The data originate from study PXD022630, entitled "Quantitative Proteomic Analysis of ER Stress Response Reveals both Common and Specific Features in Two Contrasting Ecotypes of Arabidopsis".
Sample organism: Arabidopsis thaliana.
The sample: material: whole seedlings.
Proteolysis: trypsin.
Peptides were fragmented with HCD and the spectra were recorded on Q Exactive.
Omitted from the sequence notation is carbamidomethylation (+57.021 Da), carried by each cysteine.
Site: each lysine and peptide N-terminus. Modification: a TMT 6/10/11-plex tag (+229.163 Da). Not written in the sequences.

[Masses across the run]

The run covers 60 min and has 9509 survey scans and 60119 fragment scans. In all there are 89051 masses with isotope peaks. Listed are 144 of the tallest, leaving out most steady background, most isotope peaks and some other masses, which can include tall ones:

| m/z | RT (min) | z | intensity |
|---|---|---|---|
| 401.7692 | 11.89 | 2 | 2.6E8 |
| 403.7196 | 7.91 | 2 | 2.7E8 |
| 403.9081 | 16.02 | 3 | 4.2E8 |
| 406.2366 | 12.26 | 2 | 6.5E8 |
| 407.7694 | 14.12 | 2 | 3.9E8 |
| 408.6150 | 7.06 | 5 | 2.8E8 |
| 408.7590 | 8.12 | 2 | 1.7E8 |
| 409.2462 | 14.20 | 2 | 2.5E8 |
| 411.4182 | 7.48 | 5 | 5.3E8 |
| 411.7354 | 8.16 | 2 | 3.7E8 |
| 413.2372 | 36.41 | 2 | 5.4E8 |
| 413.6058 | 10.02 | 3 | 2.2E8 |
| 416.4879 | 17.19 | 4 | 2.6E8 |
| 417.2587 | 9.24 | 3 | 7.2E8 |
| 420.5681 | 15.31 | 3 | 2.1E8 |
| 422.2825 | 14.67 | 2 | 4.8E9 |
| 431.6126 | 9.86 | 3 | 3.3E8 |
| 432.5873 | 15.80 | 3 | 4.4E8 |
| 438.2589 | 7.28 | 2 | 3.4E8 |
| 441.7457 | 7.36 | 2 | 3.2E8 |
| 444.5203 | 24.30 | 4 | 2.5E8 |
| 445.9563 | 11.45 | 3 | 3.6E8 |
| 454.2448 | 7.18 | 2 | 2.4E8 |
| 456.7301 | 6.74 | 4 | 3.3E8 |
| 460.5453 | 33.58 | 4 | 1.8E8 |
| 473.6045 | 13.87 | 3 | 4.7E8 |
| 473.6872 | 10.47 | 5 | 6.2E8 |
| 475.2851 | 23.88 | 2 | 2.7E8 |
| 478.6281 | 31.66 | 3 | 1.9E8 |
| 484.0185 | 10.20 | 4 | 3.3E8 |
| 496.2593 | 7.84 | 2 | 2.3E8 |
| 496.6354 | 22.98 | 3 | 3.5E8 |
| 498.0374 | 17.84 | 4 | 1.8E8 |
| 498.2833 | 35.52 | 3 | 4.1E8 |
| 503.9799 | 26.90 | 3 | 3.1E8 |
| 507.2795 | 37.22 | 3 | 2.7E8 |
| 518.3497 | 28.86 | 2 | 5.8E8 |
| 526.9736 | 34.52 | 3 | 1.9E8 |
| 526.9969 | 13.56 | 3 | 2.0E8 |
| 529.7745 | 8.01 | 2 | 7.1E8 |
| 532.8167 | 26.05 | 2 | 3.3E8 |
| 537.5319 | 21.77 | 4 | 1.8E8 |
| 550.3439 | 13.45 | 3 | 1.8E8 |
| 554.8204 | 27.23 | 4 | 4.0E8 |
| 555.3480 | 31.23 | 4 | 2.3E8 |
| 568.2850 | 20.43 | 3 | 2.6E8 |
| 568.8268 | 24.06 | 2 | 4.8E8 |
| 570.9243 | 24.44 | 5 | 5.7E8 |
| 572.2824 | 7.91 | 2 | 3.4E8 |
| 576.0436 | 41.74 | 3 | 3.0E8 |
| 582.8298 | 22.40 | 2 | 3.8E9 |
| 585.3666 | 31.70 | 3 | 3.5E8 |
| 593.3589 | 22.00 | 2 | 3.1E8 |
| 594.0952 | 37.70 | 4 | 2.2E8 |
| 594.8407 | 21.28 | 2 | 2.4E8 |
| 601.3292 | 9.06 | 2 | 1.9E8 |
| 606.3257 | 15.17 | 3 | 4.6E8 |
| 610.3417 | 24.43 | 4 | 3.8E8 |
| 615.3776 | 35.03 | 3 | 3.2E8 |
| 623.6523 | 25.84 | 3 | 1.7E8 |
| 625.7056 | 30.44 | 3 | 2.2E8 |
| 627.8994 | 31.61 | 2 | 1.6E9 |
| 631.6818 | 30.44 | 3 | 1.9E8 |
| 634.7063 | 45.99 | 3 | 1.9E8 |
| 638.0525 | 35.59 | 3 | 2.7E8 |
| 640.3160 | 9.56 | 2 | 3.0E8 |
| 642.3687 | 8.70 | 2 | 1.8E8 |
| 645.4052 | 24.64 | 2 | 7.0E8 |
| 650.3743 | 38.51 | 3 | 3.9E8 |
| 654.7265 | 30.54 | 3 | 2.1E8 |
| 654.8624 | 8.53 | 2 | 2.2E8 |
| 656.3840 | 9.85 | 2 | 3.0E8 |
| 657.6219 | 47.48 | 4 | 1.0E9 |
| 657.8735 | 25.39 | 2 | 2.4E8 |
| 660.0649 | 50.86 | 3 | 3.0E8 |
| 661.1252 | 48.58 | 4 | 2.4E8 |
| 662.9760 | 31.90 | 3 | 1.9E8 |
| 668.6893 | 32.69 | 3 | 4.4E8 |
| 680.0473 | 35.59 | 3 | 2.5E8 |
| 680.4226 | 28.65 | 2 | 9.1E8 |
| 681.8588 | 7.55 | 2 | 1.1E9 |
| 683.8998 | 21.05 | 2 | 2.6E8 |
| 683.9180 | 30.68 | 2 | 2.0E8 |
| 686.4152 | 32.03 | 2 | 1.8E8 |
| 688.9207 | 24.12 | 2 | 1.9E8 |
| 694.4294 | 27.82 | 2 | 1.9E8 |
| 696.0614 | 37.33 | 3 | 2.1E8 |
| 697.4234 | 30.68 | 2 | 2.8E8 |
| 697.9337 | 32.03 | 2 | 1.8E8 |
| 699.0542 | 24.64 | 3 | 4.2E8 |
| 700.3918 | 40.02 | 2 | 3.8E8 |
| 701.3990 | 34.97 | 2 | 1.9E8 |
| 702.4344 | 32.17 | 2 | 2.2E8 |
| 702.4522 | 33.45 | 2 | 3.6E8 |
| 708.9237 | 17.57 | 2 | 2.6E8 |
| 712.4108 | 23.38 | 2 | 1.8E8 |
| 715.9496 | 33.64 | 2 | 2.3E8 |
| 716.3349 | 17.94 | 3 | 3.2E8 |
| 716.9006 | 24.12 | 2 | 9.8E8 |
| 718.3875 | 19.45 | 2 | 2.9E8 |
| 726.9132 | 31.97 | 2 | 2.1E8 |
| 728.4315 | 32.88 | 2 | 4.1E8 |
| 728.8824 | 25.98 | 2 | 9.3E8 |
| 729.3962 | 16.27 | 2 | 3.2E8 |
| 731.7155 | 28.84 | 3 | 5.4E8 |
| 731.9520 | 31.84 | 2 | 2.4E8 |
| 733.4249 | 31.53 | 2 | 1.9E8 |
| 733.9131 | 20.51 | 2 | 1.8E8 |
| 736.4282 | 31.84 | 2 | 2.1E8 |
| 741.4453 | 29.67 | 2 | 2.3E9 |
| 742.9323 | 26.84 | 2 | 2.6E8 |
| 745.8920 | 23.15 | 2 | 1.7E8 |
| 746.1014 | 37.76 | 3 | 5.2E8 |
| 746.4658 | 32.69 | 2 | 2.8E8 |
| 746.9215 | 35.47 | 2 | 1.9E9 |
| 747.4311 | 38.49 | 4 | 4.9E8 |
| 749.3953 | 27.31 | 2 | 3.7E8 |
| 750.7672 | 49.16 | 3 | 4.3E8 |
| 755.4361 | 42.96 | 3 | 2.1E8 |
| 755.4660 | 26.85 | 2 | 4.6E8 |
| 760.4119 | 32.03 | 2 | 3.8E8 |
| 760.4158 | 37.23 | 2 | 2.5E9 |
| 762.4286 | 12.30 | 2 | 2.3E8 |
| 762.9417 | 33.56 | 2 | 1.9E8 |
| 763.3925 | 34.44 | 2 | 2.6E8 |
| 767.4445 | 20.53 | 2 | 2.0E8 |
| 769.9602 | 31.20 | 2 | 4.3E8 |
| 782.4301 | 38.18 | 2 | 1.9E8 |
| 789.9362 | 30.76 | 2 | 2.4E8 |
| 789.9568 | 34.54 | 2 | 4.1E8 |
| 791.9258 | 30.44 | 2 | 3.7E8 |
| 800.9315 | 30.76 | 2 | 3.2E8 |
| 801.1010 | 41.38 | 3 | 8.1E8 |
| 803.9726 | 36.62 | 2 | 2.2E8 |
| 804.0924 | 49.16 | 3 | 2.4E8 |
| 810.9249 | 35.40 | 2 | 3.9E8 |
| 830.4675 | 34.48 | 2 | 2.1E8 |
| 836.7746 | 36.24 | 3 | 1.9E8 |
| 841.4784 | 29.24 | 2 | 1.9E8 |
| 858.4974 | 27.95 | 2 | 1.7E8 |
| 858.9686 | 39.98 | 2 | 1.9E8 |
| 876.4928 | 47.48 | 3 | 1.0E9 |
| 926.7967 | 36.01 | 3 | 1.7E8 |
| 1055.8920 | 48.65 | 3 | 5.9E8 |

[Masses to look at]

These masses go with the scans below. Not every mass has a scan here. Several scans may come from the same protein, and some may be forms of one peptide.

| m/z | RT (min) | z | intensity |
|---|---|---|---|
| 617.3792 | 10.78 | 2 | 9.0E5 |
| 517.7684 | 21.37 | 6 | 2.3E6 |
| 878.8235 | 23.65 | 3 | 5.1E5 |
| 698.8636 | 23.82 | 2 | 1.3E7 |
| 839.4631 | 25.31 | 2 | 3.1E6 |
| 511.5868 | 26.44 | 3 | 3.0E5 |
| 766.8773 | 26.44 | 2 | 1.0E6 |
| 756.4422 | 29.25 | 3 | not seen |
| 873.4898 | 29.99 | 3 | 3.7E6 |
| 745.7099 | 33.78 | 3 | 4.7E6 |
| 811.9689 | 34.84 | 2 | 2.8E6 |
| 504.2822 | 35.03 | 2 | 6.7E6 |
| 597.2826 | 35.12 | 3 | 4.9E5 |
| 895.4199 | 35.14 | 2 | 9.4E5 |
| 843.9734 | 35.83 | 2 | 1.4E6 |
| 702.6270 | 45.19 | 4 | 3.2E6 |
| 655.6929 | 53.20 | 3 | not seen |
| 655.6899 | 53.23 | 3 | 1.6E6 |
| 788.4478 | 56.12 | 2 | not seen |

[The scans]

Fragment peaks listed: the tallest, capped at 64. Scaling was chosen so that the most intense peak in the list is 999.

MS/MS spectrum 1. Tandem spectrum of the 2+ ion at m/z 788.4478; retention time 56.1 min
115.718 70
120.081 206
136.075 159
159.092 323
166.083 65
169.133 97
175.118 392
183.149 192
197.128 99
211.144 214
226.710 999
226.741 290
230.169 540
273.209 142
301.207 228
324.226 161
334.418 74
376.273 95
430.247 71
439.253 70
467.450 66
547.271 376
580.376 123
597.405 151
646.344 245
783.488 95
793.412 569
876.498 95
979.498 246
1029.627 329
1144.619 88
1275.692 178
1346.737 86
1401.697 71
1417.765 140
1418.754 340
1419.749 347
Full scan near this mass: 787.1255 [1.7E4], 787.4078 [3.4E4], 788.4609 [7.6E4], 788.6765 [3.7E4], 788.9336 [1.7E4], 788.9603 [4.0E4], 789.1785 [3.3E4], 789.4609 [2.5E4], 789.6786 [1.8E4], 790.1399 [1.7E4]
Candidate peptides:
- AMDVFWPLLVR, probability 0.99
Protein: Anthranilate phosphoribosyltransferase (At1g70570, F4I5H7)
Labelled peaks: F immonium at 120.081 | W immonium at 159.092 | y(1) at 175.118 | int PL-CO at 183.149 | int PL at 211.144 | intact tag at 230.169 | a(1) at 273.209 | b(1) at 301.207 | int PLL at 324.226 | b(3) at 547.271 | y(5)-NH3 at 580.376 | y(5) at 597.405 | b(4) at 646.344 | y(6) at 783.488 | b(5) at 793.412 | b(6) at 979.498 | y(8) at 1029.627 | y(10) at 1275.692

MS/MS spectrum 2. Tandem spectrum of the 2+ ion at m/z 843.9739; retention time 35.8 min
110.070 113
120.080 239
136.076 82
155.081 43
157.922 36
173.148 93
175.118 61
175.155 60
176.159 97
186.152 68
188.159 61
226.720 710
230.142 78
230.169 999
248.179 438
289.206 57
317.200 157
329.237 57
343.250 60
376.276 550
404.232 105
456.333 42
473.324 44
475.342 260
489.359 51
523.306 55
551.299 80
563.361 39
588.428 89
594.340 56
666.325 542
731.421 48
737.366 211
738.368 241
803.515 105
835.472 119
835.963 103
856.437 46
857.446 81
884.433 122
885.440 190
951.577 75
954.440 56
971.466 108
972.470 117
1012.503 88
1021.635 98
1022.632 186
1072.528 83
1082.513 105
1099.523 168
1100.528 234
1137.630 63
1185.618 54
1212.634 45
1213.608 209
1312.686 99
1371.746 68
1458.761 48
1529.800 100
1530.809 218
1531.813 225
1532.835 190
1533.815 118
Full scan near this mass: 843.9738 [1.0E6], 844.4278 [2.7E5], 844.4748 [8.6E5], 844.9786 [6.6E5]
Candidate peptides:
- SSFDAFSQIVK, probability 0.99
Protein: ADP,ATP carrier protein 2, mitochondrial (AAC2, P40941)
Labelled peaks: F immonium at 120.080 | intact tag at 230.169 | a(1) at 289.206 | b(1) at 317.200 | y(1) at 376.276 | b(2) at 404.232 | y(2) at 475.342 | a(3) at 523.306 | b(3) at 551.299 | y(3) at 588.428 | b(4) at 666.325 | b(5) at 737.366 | y(5) at 803.515 | precursor-NH3^2+ at 835.472 | precursor-NH3^2+ isotope at 835.963 | a(6) at 856.437 | b(6) at 884.433 | b(7) at 971.466 | b(7) isotope at 972.470 | y(7) at 1021.635 | b(8)-NH3 at 1082.513 | b(8) at 1099.523

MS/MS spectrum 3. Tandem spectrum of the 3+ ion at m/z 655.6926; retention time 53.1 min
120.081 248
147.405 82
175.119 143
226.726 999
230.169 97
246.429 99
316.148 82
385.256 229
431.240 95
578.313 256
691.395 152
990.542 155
Candidate peptides:
- SNFLLGEIFSQDPLR, probability 0.90
Protein: AB hydrolase-1 domain-containing protein (AXX17_At4g14470, A0A178UU19)
Labelled peaks: F immonium at 120.081 | y(1) at 175.119 | intact tag at 230.169 | y(3) at 385.256 | b(2) at 431.240 | b(3) at 578.313 | b(4) at 691.395 | b(7) at 990.542

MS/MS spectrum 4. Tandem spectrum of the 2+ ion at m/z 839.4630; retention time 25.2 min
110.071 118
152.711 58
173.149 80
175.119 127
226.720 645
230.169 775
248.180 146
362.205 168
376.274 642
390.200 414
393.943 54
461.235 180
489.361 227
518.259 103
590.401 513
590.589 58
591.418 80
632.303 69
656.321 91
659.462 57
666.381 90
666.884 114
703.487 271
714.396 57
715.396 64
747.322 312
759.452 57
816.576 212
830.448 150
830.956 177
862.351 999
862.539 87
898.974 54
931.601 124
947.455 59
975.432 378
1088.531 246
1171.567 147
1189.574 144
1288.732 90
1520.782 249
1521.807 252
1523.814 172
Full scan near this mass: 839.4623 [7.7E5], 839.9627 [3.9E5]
Candidate peptides:
- CAGNDDIITIK, probability 0.99
Protein: Proliferating cellular nuclear antigen 1 (PCNA, Q9M7Q7) (or a close relative)
Labelled peaks: intact tag at 230.169 | a(1) at 362.205 | y(1) at 376.274 | b(1) at 390.200 | b(2) at 461.235 | y(2) at 489.361 | b(3) at 518.259 | y(3) at 590.401 | b(4) at 632.303 | y(4) at 703.487 | b(5) at 747.322 | y(5) at 816.576 | precursor-H2O^2+ at 830.448 | precursor-NH3^2+ at 830.956 | b(6) at 862.351 | y(6) at 931.601 | a(7) at 947.455 | b(7) at 975.432 | b(8) at 1088.531 | b(9)-H2O at 1171.567 | b(9) at 1189.574 | y(10) at 1288.732

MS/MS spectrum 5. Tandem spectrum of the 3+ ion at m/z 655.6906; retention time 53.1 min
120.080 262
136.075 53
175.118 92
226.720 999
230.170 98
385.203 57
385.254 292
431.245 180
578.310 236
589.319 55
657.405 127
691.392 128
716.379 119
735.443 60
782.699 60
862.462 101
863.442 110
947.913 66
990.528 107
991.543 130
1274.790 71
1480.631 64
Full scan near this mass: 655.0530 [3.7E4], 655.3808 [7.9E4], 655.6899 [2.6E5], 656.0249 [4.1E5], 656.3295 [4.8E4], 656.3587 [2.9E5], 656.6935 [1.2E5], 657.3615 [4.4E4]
Same precursor as scan 3 and at about the same time. Shared peaks include that scan's b(2), b(3), b(4), b(7), y(1) and y(3).
Candidate peptides:
- SNFLLGEIFSQDPLR, probability 0.99
Protein: AB hydrolase-1 domain-containing protein (AXX17_At4g14470, A0A178UU19)
Labelled peaks: F immonium at 120.080 | y(1) at 175.118 | intact tag at 230.170 | y(3) at 385.254 | b(2) at 431.245 | b(3) at 578.310 | b(4) at 691.392 | b(7) at 990.528 | b(7) isotope at 991.543

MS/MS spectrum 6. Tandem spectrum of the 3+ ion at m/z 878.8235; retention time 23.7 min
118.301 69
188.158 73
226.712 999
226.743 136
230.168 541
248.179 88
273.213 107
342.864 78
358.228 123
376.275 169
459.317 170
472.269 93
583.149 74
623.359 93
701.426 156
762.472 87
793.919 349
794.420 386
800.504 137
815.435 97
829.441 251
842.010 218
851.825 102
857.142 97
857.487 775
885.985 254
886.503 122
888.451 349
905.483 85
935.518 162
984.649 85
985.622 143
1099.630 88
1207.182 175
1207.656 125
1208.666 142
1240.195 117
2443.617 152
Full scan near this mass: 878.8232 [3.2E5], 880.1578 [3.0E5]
Candidate peptides:
- QNTTVDKPEDAIVIEM[Oxidation]K, probability 0.99
Protein: Proliferating cellular nuclear antigen 1 (PCNA, Q9M7Q7)
Labelled peaks: intact tag at 230.168 | b(1) at 358.228 | y(1) at 376.275 | y(2)-CH4SO at 459.317 | b(2) at 472.269 | b(7)^2+ at 623.359 | b(10)^2+ at 793.919 | b(10)^2+ isotope at 794.420 | y(5)-CH4SO at 800.504 | b(11)^2+ at 829.441 | precursor-CH4SO^3+ at 857.487 | b(12)^2+ at 885.985 | b(6) at 888.451 | b(13)^2+ at 935.518

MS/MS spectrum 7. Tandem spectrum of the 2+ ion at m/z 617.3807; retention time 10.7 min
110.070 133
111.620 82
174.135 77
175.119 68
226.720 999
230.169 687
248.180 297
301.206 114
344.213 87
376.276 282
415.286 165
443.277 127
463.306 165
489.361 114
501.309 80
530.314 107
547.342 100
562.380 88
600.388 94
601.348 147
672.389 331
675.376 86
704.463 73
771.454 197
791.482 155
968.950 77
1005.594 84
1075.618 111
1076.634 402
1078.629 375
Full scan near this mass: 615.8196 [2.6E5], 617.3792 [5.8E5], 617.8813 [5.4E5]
Candidate peptides:
- GGVSAAVSK, probability 0.99
Protein: ADP,ATP carrier protein 2, mitochondrial (AAC2, P40941) (or a close relative)
Labelled peaks: intact tag at 230.169 | b(2) at 344.213 | y(1) at 376.276 | a(3) at 415.286 | b(3) at 443.277 | y(2) at 463.306 | b(4) at 530.314 | y(3) at 562.380 | b(5) at 601.348 | b(6) at 672.389 | b(7) at 771.454 | y(6) at 791.482

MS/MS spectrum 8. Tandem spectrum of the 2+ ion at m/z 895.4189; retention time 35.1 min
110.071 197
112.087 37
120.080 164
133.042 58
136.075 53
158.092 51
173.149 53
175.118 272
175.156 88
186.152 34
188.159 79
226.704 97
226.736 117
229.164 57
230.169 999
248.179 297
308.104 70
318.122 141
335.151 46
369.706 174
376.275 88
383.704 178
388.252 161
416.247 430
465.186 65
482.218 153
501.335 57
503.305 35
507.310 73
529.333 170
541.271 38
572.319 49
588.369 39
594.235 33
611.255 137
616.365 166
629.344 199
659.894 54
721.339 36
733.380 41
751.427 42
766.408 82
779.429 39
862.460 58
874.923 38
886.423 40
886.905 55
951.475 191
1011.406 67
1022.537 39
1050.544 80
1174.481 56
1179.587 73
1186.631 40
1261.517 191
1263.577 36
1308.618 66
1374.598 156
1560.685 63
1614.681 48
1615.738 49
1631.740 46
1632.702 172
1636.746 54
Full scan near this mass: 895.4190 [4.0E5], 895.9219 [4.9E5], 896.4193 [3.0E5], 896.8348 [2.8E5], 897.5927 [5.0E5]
Candidate peptides:
- WLSYDGVEEFCR, probability 0.99
Protein: AB hydrolase-1 domain-containing protein (AXX17_At4g14470, A0A178UU19)
Labelled peaks: R-NH3 immonium at 112.087 | F immonium at 120.080 | C(cam) immonium at 133.042 | Y immonium at 136.075 | y(1)-NH3 at 158.092 | y(1) at 175.118 | intact tag at 230.169 | int FC at 308.104 | y(2)-NH3 at 318.122 | y(2) at 335.151 | a(1) at 388.252 | b(1) at 416.247 | y(3)-NH3 at 465.186 | y(3) at 482.218 | a(2) at 501.335 | b(2) at 529.333 | a(3) at 588.369 | y(4)-NH3 at 594.235 | y(4) at 611.255 | b(3) at 616.365 | a(4) at 751.427 | b(4) at 779.429 | precursor-H2O^2+ at 886.423 | precursor-NH3^2+ at 886.905 | b(6) at 951.475 | y(8) at 1011.406 | a(7) at 1022.537 | b(7) at 1050.544 | y(9) at 1174.481 | b(8) at 1179.587 | y(10) at 1261.517 | b(9) at 1308.618 | y(11) at 1374.598 | b(11) at 1615.738

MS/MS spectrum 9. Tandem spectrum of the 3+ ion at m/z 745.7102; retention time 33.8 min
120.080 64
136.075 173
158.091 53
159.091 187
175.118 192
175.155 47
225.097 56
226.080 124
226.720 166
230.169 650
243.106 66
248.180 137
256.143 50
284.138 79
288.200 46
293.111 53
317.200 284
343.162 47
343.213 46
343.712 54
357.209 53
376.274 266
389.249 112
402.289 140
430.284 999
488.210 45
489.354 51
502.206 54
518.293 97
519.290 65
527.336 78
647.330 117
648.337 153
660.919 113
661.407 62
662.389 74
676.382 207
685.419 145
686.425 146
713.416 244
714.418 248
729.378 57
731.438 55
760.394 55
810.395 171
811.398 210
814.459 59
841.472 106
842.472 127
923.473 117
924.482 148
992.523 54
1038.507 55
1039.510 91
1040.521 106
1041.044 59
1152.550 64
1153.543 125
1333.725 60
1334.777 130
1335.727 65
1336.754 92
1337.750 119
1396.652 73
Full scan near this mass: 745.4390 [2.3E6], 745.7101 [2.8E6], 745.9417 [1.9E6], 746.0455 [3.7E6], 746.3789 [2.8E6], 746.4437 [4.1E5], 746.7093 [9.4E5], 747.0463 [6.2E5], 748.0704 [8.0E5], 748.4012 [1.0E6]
Candidate peptides:
- SLPWQNQNDLYEETLR, probability 0.99
Protein: RRM domain-containing protein (C24_LOCUS5525, A0A5S9WPV4)
Labelled peaks: Y immonium at 136.075 | y(1)-NH3 at 158.091 | W immonium at 159.091 | y(1) at 175.118 | intact tag at 230.169 | y(2) at 288.200 | b(1) at 317.200 | int NDL at 343.162 | y(3) at 389.249 | a(2) at 402.289 | b(2) at 430.284 | y(4) at 518.293 | y(4) isotope at 519.290 | b(3) at 527.336 | y(5) at 647.330 | a(4) at 685.419 | b(4) at 713.416 | y(6) at 810.395 | b(5) at 841.472 | y(7) at 923.473 | y(8) at 1038.507 | y(9) at 1152.550

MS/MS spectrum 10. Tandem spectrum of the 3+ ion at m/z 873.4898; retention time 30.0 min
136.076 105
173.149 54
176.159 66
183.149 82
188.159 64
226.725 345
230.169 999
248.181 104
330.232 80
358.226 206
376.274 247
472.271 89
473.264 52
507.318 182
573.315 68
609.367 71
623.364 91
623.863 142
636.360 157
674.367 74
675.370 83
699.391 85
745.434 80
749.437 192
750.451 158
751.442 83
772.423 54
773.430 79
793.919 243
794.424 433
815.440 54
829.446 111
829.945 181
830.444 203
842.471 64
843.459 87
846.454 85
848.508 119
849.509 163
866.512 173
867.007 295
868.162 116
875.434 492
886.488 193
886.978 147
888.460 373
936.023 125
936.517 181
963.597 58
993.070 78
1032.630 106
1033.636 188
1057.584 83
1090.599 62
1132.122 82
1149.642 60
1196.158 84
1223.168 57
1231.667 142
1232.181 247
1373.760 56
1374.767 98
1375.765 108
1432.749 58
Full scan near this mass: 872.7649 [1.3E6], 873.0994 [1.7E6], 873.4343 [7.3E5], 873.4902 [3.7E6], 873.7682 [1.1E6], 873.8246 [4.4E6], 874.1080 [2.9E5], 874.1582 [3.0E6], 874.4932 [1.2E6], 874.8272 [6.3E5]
Relative to scan 6, this peptide measures about 16.00 Da lighter. Recurring here: that scan's b(1), b(2), b(6), b(7)^2+, b(10)^2+, b(11)^2+ and y(1).
Candidate peptides:
- QNTTVDKPEDAIVIEMK, probability 0.99
Protein: Proliferating cellular nuclear antigen 1 (PCNA, Q9M7Q7)
Labelled peaks: intact tag at 230.169 | a(1) at 330.232 | b(1) at 358.226 | y(1) at 376.274 | b(2) at 472.271 | y(2) at 507.318 | b(3) at 573.315 | b(7)^2+ at 623.364 | y(3) at 636.360 | b(4) at 674.367 | int DKPE at 699.391 | a(5) at 745.434 | y(4) at 749.437 | y(4) isotope at 750.451 | y(4) 2nd isotope at 751.442 | b(5) at 773.430 | b(10)^2+ at 793.919 | b(10)^2+ isotope at 794.424 | b(11)^2+ at 829.446 | b(11)^2+ isotope at 829.945 | b(11)^2+ 2nd isotope at 830.444 | y(5) at 848.508 | b(6) at 888.460 | y(7) at 1032.630 | y(10) at 1373.760

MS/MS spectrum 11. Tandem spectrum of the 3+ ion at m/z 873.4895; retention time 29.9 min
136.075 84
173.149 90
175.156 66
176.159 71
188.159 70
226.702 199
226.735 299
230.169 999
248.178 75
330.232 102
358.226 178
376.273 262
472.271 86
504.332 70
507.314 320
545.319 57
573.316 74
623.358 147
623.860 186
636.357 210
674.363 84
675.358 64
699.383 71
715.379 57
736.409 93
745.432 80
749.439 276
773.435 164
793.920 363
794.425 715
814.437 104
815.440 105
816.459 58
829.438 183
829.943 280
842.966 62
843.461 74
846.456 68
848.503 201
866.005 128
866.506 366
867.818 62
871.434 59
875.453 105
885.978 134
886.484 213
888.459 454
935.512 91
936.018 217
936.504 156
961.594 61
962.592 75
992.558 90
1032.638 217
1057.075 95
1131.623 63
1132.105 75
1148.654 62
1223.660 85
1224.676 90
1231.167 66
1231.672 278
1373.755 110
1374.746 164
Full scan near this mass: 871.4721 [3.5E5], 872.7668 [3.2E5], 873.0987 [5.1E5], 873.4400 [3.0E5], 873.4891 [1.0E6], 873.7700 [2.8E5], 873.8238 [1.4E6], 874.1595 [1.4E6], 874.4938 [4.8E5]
The same precursor as scan 10 and at about the same time. Recurring here: that scan's b(11)^2+, y(1), y(2), y(3), y(4), y(5), y(7) and y(10).
Candidate peptides:
- QNTTVDKPEDAIVIEMK, probability 0.99
Protein: Proliferating cellular nuclear antigen 1 (PCNA, Q9M7Q7)
Labelled peaks: intact tag at 230.169 | a(1) at 330.232 | b(1) at 358.226 | y(1) at 376.273 | b(2) at 472.271 | y(2) at 507.314 | a(3) at 545.319 | b(3) at 573.316 | b(7)^2+ at 623.358 | b(7)^2+ isotope at 623.860 | y(3) at 636.357 | b(4) at 674.363 | b(4) isotope at 675.358 | int DKPE at 699.383 | b(9)^2+ at 736.409 | a(5) at 745.432 | y(4) at 749.439 | b(5) at 773.435 | b(10)^2+ at 793.920 | b(11)^2+ at 829.438 | b(11)^2+ isotope at 829.943 | y(5) at 848.503 | y(11)^2+ at 866.005 | precursor-NH3^3+ at 867.818 | b(6)-NH3 at 871.434 | b(12)^2+ at 885.978 | b(12)^2+ isotope at 886.484 | b(6) at 888.459 | b(13)^2+ at 935.512 | y(6) at 961.594 | y(7) at 1032.638 | y(10) at 1373.755 | y(10) isotope at 1374.746

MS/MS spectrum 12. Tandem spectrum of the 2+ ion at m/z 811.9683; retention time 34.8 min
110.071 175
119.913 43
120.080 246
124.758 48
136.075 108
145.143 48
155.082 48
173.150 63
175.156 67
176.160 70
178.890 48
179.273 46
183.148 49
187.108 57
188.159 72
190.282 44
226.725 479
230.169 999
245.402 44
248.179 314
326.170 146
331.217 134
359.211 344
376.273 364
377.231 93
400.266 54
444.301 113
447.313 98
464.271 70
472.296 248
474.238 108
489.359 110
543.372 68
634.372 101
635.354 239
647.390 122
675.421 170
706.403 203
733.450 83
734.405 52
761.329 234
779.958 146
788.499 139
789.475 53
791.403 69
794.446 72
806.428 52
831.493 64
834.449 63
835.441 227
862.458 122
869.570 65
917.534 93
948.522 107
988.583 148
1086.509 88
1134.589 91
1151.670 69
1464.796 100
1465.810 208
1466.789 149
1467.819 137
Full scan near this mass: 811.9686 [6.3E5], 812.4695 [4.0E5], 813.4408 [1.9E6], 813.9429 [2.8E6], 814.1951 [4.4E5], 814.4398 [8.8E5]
Candidate peptides:
- ELYAEIGELK, probability 0.99
Protein: RRM domain-containing protein (C24_LOCUS5525, A0A5S9WPV4)
Labelled peaks: Y immonium at 136.075 | intact tag at 230.169 | a(1) at 331.217 | b(1) at 359.211 | y(1) at 376.273 | a(2) at 444.301 | b(2) at 472.296 | y(2) at 489.359 | b(3) at 635.354 | y(4) at 675.421 | b(4) at 706.403 | y(5) at 788.499 | b(5) at 835.441 | y(6) at 917.534 | b(6) at 948.522 | y(7) at 988.583 | b(8) at 1134.589 | y(8) at 1151.670

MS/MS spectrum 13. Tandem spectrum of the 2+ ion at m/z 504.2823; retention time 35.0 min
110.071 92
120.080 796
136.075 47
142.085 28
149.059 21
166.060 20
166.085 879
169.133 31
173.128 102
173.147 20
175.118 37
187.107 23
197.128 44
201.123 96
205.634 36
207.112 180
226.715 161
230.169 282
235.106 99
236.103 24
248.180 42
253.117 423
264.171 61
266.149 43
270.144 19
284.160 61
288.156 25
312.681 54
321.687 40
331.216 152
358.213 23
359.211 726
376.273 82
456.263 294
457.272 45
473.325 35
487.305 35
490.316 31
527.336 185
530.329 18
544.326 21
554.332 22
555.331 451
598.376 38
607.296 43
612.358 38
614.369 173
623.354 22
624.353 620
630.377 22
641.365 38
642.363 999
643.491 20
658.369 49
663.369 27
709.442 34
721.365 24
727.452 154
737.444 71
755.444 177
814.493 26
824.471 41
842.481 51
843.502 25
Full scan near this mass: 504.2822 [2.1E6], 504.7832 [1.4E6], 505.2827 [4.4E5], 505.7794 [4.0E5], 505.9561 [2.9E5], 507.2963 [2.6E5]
Candidate peptides:
- EPVSLSF, probability 0.99
Protein: Proliferating cellular nuclear antigen 1 (PCNA, Q9M7Q7) (or a close relative)
Labelled peaks: F immonium at 120.080 | y(1) at 166.085 | int PV-CO at 169.133 | int SL-CO at 173.128 | int VS at 187.107 | int PV at 197.128 | int SL at 201.123 | intact tag at 230.169 | y(2)-H2O at 235.106 | y(2) at 253.117 | int PVS-H2O at 266.149 | int SLS-H2O at 270.144 | int PVS at 284.160 | int SLS at 288.156 | a(1) at 331.216 | b(1) at 359.211 | b(2) at 456.263 | b(2) isotope at 457.272 | a(3) at 527.336 | b(3) at 555.331 | a(4) at 614.369 | b(4)-H2O at 624.353 | b(4) at 642.363 | a(5) at 727.452 | b(5) at 755.444 | a(6) at 814.493 | b(6)-H2O at 824.471 | b(6) at 842.481

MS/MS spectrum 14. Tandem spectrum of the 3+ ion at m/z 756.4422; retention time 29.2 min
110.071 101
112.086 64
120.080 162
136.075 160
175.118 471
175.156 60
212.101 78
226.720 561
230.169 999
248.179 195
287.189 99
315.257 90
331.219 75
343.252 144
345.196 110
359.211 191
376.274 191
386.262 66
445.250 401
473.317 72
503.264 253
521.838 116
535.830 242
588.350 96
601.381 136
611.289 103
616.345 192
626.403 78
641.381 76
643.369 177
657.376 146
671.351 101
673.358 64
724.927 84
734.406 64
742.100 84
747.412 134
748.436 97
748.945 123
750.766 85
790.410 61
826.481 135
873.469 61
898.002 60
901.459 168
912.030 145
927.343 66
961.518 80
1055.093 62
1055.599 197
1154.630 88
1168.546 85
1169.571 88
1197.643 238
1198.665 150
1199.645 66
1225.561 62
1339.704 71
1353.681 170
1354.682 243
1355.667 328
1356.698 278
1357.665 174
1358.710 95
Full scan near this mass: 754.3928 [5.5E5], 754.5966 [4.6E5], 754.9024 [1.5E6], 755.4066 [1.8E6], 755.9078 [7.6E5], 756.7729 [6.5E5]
Candidate peptides:
- GSEIPKPNLTVLDAQAR, probability 0.99
Protein: Anthranilate phosphoribosyltransferase (At1g70570, F4I5H7)
Labelled peaks: R-NH3 immonium at 112.086 | y(1) at 175.118 | intact tag at 230.169 | b(1) at 287.189 | y(4) at 445.250 | b(3) at 503.264 | b(6)^2+ at 535.830 | a(4) at 588.350 | b(4) at 616.345 | b(8)^2+ at 641.381 | y(6) at 673.358 | b(10)^2+ at 748.436 | b(10)^2+ isotope at 748.945 | precursor-NH3^3+ at 750.766 | y(13)^2+ at 826.481 | y(8) at 873.469 | b(13)^2+ at 912.030 | y(11) at 1197.643 | y(11) isotope at 1198.665

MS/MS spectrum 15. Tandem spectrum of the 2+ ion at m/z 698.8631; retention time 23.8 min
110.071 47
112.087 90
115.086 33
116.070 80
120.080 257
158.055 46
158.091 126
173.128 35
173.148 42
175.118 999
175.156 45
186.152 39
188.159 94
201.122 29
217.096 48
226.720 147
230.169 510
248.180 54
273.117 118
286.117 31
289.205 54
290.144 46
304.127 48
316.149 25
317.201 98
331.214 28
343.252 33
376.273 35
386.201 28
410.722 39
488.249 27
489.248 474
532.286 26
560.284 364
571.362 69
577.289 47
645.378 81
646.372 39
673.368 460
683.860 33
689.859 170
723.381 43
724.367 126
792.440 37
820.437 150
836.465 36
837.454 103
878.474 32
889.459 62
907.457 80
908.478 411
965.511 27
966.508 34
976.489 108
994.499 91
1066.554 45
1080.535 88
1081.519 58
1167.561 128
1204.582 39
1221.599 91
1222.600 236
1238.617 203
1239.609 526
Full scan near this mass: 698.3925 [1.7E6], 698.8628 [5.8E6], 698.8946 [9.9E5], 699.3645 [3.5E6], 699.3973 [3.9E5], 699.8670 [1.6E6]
Candidate peptides:
- SGDAIFSSIDR, probability 0.99
Protein: Trafficking protein particle complex subunit (TRAPPC3, F4K1U5)
Labelled peaks: R-NH3 immonium at 112.087 | F immonium at 120.080 | y(1)-NH3 at 158.091 | int SI-CO at 173.128 | y(1) at 175.118 | int SI at 201.122 | intact tag at 230.169 | y(2)-NH3 at 273.117 | a(1) at 289.205 | y(2) at 290.144 | int SID at 316.149 | b(1) at 317.201 | y(3)-NH3 at 386.201 | b(3) at 489.248 | a(4) at 532.286 | b(4) at 560.284 | y(5) at 577.289 | a(5) at 645.378 | a(5) isotope at 646.372 | b(5) at 673.368 | precursor-H2O^2+ at 689.859 | a(6) at 792.440 | b(6) at 820.437 | b(7)-H2O at 889.459 | y(8) at 908.478 | a(8) at 966.508 | b(8)-H2O at 976.489 | b(8) at 994.499 | y(10) at 1080.535 | b(10) at 1222.600

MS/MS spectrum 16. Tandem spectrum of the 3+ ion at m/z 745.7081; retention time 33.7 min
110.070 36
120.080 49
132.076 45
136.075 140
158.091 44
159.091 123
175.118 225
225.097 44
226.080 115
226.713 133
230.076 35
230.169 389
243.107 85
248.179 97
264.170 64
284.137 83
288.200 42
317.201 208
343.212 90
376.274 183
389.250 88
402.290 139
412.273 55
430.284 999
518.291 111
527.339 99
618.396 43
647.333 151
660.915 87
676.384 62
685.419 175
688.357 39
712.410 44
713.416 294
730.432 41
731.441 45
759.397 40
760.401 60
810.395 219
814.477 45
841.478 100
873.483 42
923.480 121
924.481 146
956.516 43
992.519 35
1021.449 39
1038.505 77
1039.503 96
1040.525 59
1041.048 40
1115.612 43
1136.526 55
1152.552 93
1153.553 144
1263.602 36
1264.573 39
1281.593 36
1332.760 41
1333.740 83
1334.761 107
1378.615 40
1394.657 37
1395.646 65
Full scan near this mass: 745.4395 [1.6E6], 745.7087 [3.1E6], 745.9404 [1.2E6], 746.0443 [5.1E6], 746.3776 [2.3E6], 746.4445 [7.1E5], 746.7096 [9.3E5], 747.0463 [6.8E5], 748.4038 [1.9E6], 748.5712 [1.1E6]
Same precursor as scan 9 and at about the same time. Shared peaks include that scan's y(2), y(3), y(4), y(5), y(6), y(7), y(8) and y(9).
Candidate peptides:
- SLPWQNQNDLYEETLR, probability 0.99
Protein: RRM domain-containing protein (C24_LOCUS5525, A0A5S9WPV4)
Labelled peaks: Y immonium at 136.075 | y(1)-NH3 at 158.091 | W immonium at 159.091 | y(1) at 175.118 | int ND at 230.076 | intact tag at 230.169 | int QN at 243.107 | int PW at 284.137 | y(2) at 288.200 | b(1) at 317.201 | y(3) at 389.250 | a(2) at 402.290 | b(2)-H2O at 412.273 | b(2) at 430.284 | y(4) at 518.291 | b(3) at 527.339 | y(5) at 647.333 | a(4) at 685.419 | b(4) at 713.416 | y(6) at 810.395 | b(5) at 841.478 | y(7) at 923.480 | y(8) at 1038.505 | y(8) isotope at 1039.503 | y(9) at 1152.552 | y(11) at 1394.657

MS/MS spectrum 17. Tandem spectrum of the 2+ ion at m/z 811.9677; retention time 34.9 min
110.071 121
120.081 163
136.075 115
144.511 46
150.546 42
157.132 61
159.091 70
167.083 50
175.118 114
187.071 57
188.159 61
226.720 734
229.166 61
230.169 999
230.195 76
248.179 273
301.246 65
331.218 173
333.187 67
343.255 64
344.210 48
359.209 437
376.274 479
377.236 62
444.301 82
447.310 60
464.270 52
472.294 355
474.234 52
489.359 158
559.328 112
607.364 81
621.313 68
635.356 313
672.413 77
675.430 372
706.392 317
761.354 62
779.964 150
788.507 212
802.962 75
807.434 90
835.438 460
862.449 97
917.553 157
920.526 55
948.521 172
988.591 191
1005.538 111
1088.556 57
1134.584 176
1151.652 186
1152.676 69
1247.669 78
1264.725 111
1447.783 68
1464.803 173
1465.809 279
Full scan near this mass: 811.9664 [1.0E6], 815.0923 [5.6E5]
Same precursor as scan 12 and at about the same time. Shared peaks include scan 12's b(8), y(1), y(2), y(4), y(5), y(6), y(7) and y(8).
Candidate peptides:
- ELYAEIGELK, probability 0.99
Protein: RRM domain-containing protein (C24_LOCUS5525, A0A5S9WPV4)
Labelled peaks: Y immonium at 136.075 | int GE at 187.071 | intact tag at 230.169 | a(1) at 331.218 | b(1) at 359.209 | y(1) at 376.274 | a(2) at 444.301 | b(2) at 472.294 | y(2) at 489.359 | a(3) at 607.364 | b(3) at 635.356 | y(4) at 675.430 | b(4) at 706.392 | y(5) at 788.507 | precursor-H2O^2+ at 802.962 | a(5) at 807.434 | b(5) at 835.438 | y(6) at 917.553 | a(6) at 920.526 | b(6) at 948.521 | y(7) at 988.591 | b(7) at 1005.538 | b(8) at 1134.584 | y(8) at 1151.652 | b(9) at 1247.669 | y(9) at 1264.725

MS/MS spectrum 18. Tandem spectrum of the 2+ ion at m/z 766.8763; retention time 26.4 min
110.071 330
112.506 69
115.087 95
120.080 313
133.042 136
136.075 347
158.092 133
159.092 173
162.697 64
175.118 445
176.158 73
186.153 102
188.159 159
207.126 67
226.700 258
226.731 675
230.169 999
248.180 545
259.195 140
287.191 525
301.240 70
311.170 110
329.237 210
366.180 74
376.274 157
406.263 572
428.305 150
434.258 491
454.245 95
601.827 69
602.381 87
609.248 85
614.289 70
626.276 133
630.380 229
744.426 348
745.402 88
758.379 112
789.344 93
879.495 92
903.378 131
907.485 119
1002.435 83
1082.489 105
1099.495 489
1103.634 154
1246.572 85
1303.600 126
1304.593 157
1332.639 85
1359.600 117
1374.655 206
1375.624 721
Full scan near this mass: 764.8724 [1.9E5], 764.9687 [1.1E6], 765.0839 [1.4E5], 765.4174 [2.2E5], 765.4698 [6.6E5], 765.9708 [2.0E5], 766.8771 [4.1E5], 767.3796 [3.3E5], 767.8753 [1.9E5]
Candidate peptides:
- GFPVNYCSGFR, probability 0.99
Protein: Anthranilate phosphoribosyltransferase (At1g70570, F4I5H7)
Labelled peaks: F immonium at 120.080 | C(cam) immonium at 133.042 | Y immonium at 136.075 | y(1)-NH3 at 158.092 | y(1) at 175.118 | intact tag at 230.169 | a(1) at 259.195 | b(1) at 287.191 | int PVN at 311.170 | a(2) at 406.263 | b(2) at 434.258 | a(4) at 602.381 | y(5)-NH3 at 609.248 | y(5) at 626.276 | b(4) at 630.380 | b(5) at 744.426 | precursor-NH3^2+ at 758.379 | y(6) at 789.344 | a(6) at 879.495 | y(7) at 903.378 | b(6) at 907.485 | y(8) at 1002.435 | y(9)-NH3 at 1082.489 | y(9) at 1099.495 | y(10) at 1246.572

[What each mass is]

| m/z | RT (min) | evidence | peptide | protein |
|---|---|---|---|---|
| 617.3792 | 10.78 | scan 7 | GGVSAAVSK | AAC2 (or a close relative) |
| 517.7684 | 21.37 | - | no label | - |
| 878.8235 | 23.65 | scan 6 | QNTTVDKPEDAIVIEM[Oxidation]K | PCNA |
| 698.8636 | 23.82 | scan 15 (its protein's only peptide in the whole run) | SGDAIFSSIDR | TRAPPC3 (rests on one peptide) |
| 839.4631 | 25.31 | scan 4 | CAGNDDIITIK | PCNA (or a close relative) |
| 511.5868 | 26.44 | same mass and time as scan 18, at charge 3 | GFPVNYCSGFR | Anthranilate phosphoribosyltransferase (F4I5H7) |
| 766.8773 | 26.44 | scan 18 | GFPVNYCSGFR | Anthranilate phosphoribosyltransferase (F4I5H7) |
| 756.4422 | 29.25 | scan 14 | GSEIPKPNLTVLDAQAR | Anthranilate phosphoribosyltransferase (F4I5H7) |
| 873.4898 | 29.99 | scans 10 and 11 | QNTTVDKPEDAIVIEMK | PCNA |
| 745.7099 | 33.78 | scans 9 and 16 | SLPWQNQNDLYEETLR | RRM domain-containing protein (A0A5S9WPV4) |
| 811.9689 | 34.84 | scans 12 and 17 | ELYAEIGELK | RRM domain-containing protein (A0A5S9WPV4) |
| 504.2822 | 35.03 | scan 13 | EPVSLSF | PCNA (or a close relative) |
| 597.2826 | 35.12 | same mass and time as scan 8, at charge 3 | WLSYDGVEEFCR | AB hydrolase-1 domain-containing protein (A0A178UU19) |
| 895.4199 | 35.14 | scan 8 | WLSYDGVEEFCR | AB hydrolase-1 domain-containing protein (A0A178UU19) |
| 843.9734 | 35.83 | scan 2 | SSFDAFSQIVK | AAC2 |
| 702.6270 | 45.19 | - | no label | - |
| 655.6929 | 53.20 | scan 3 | SNFLLGEIFSQDPLR | AB hydrolase-1 domain-containing protein (A0A178UU19) |
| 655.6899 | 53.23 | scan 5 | SNFLLGEIFSQDPLR | AB hydrolase-1 domain-containing protein (A0A178UU19) |
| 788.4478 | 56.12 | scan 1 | AMDVFWPLLVR | Anthranilate phosphoribosyltransferase (F4I5H7) |

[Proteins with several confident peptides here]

- Scans 1, 14 and 18: 3 peptides of Anthranilate phosphoribosyltransferase (At1g70570, F4I5H7). These scans cover residues 87-103, 172-182 and 509-519 of its 632 residues.
- Scans 2 and 7: 2 peptides of ADP,ATP carrier protein 2, mitochondrial (AAC2, P40941). These scans cover residues 91-99 and 330-340 of its 385 residues. 1 of the peptides could also come from a close relative.
- Scans 3, 5 and 8: 2 peptides of AB hydrolase-1 domain-containing protein (AXX17_At4g14470, A0A178UU19). These scans cover residues 278-292 and 369-380 of its 418 residues.
- Scans 4, 6, 10, 11 and 13: 3 peptides of Proliferating cellular nuclear antigen 1 (PCNA, Q9M7Q7). These scans cover residues 81-91 and 184-207 of its 263 residues. 2 of the peptides could also come from a close relative.
- Scans 9, 12, 16 and 17: 2 peptides of RRM domain-containing protein (C24_LOCUS5525, A0A5S9WPV4). These scans cover residues 134-149 and 178-187 of its 347 residues.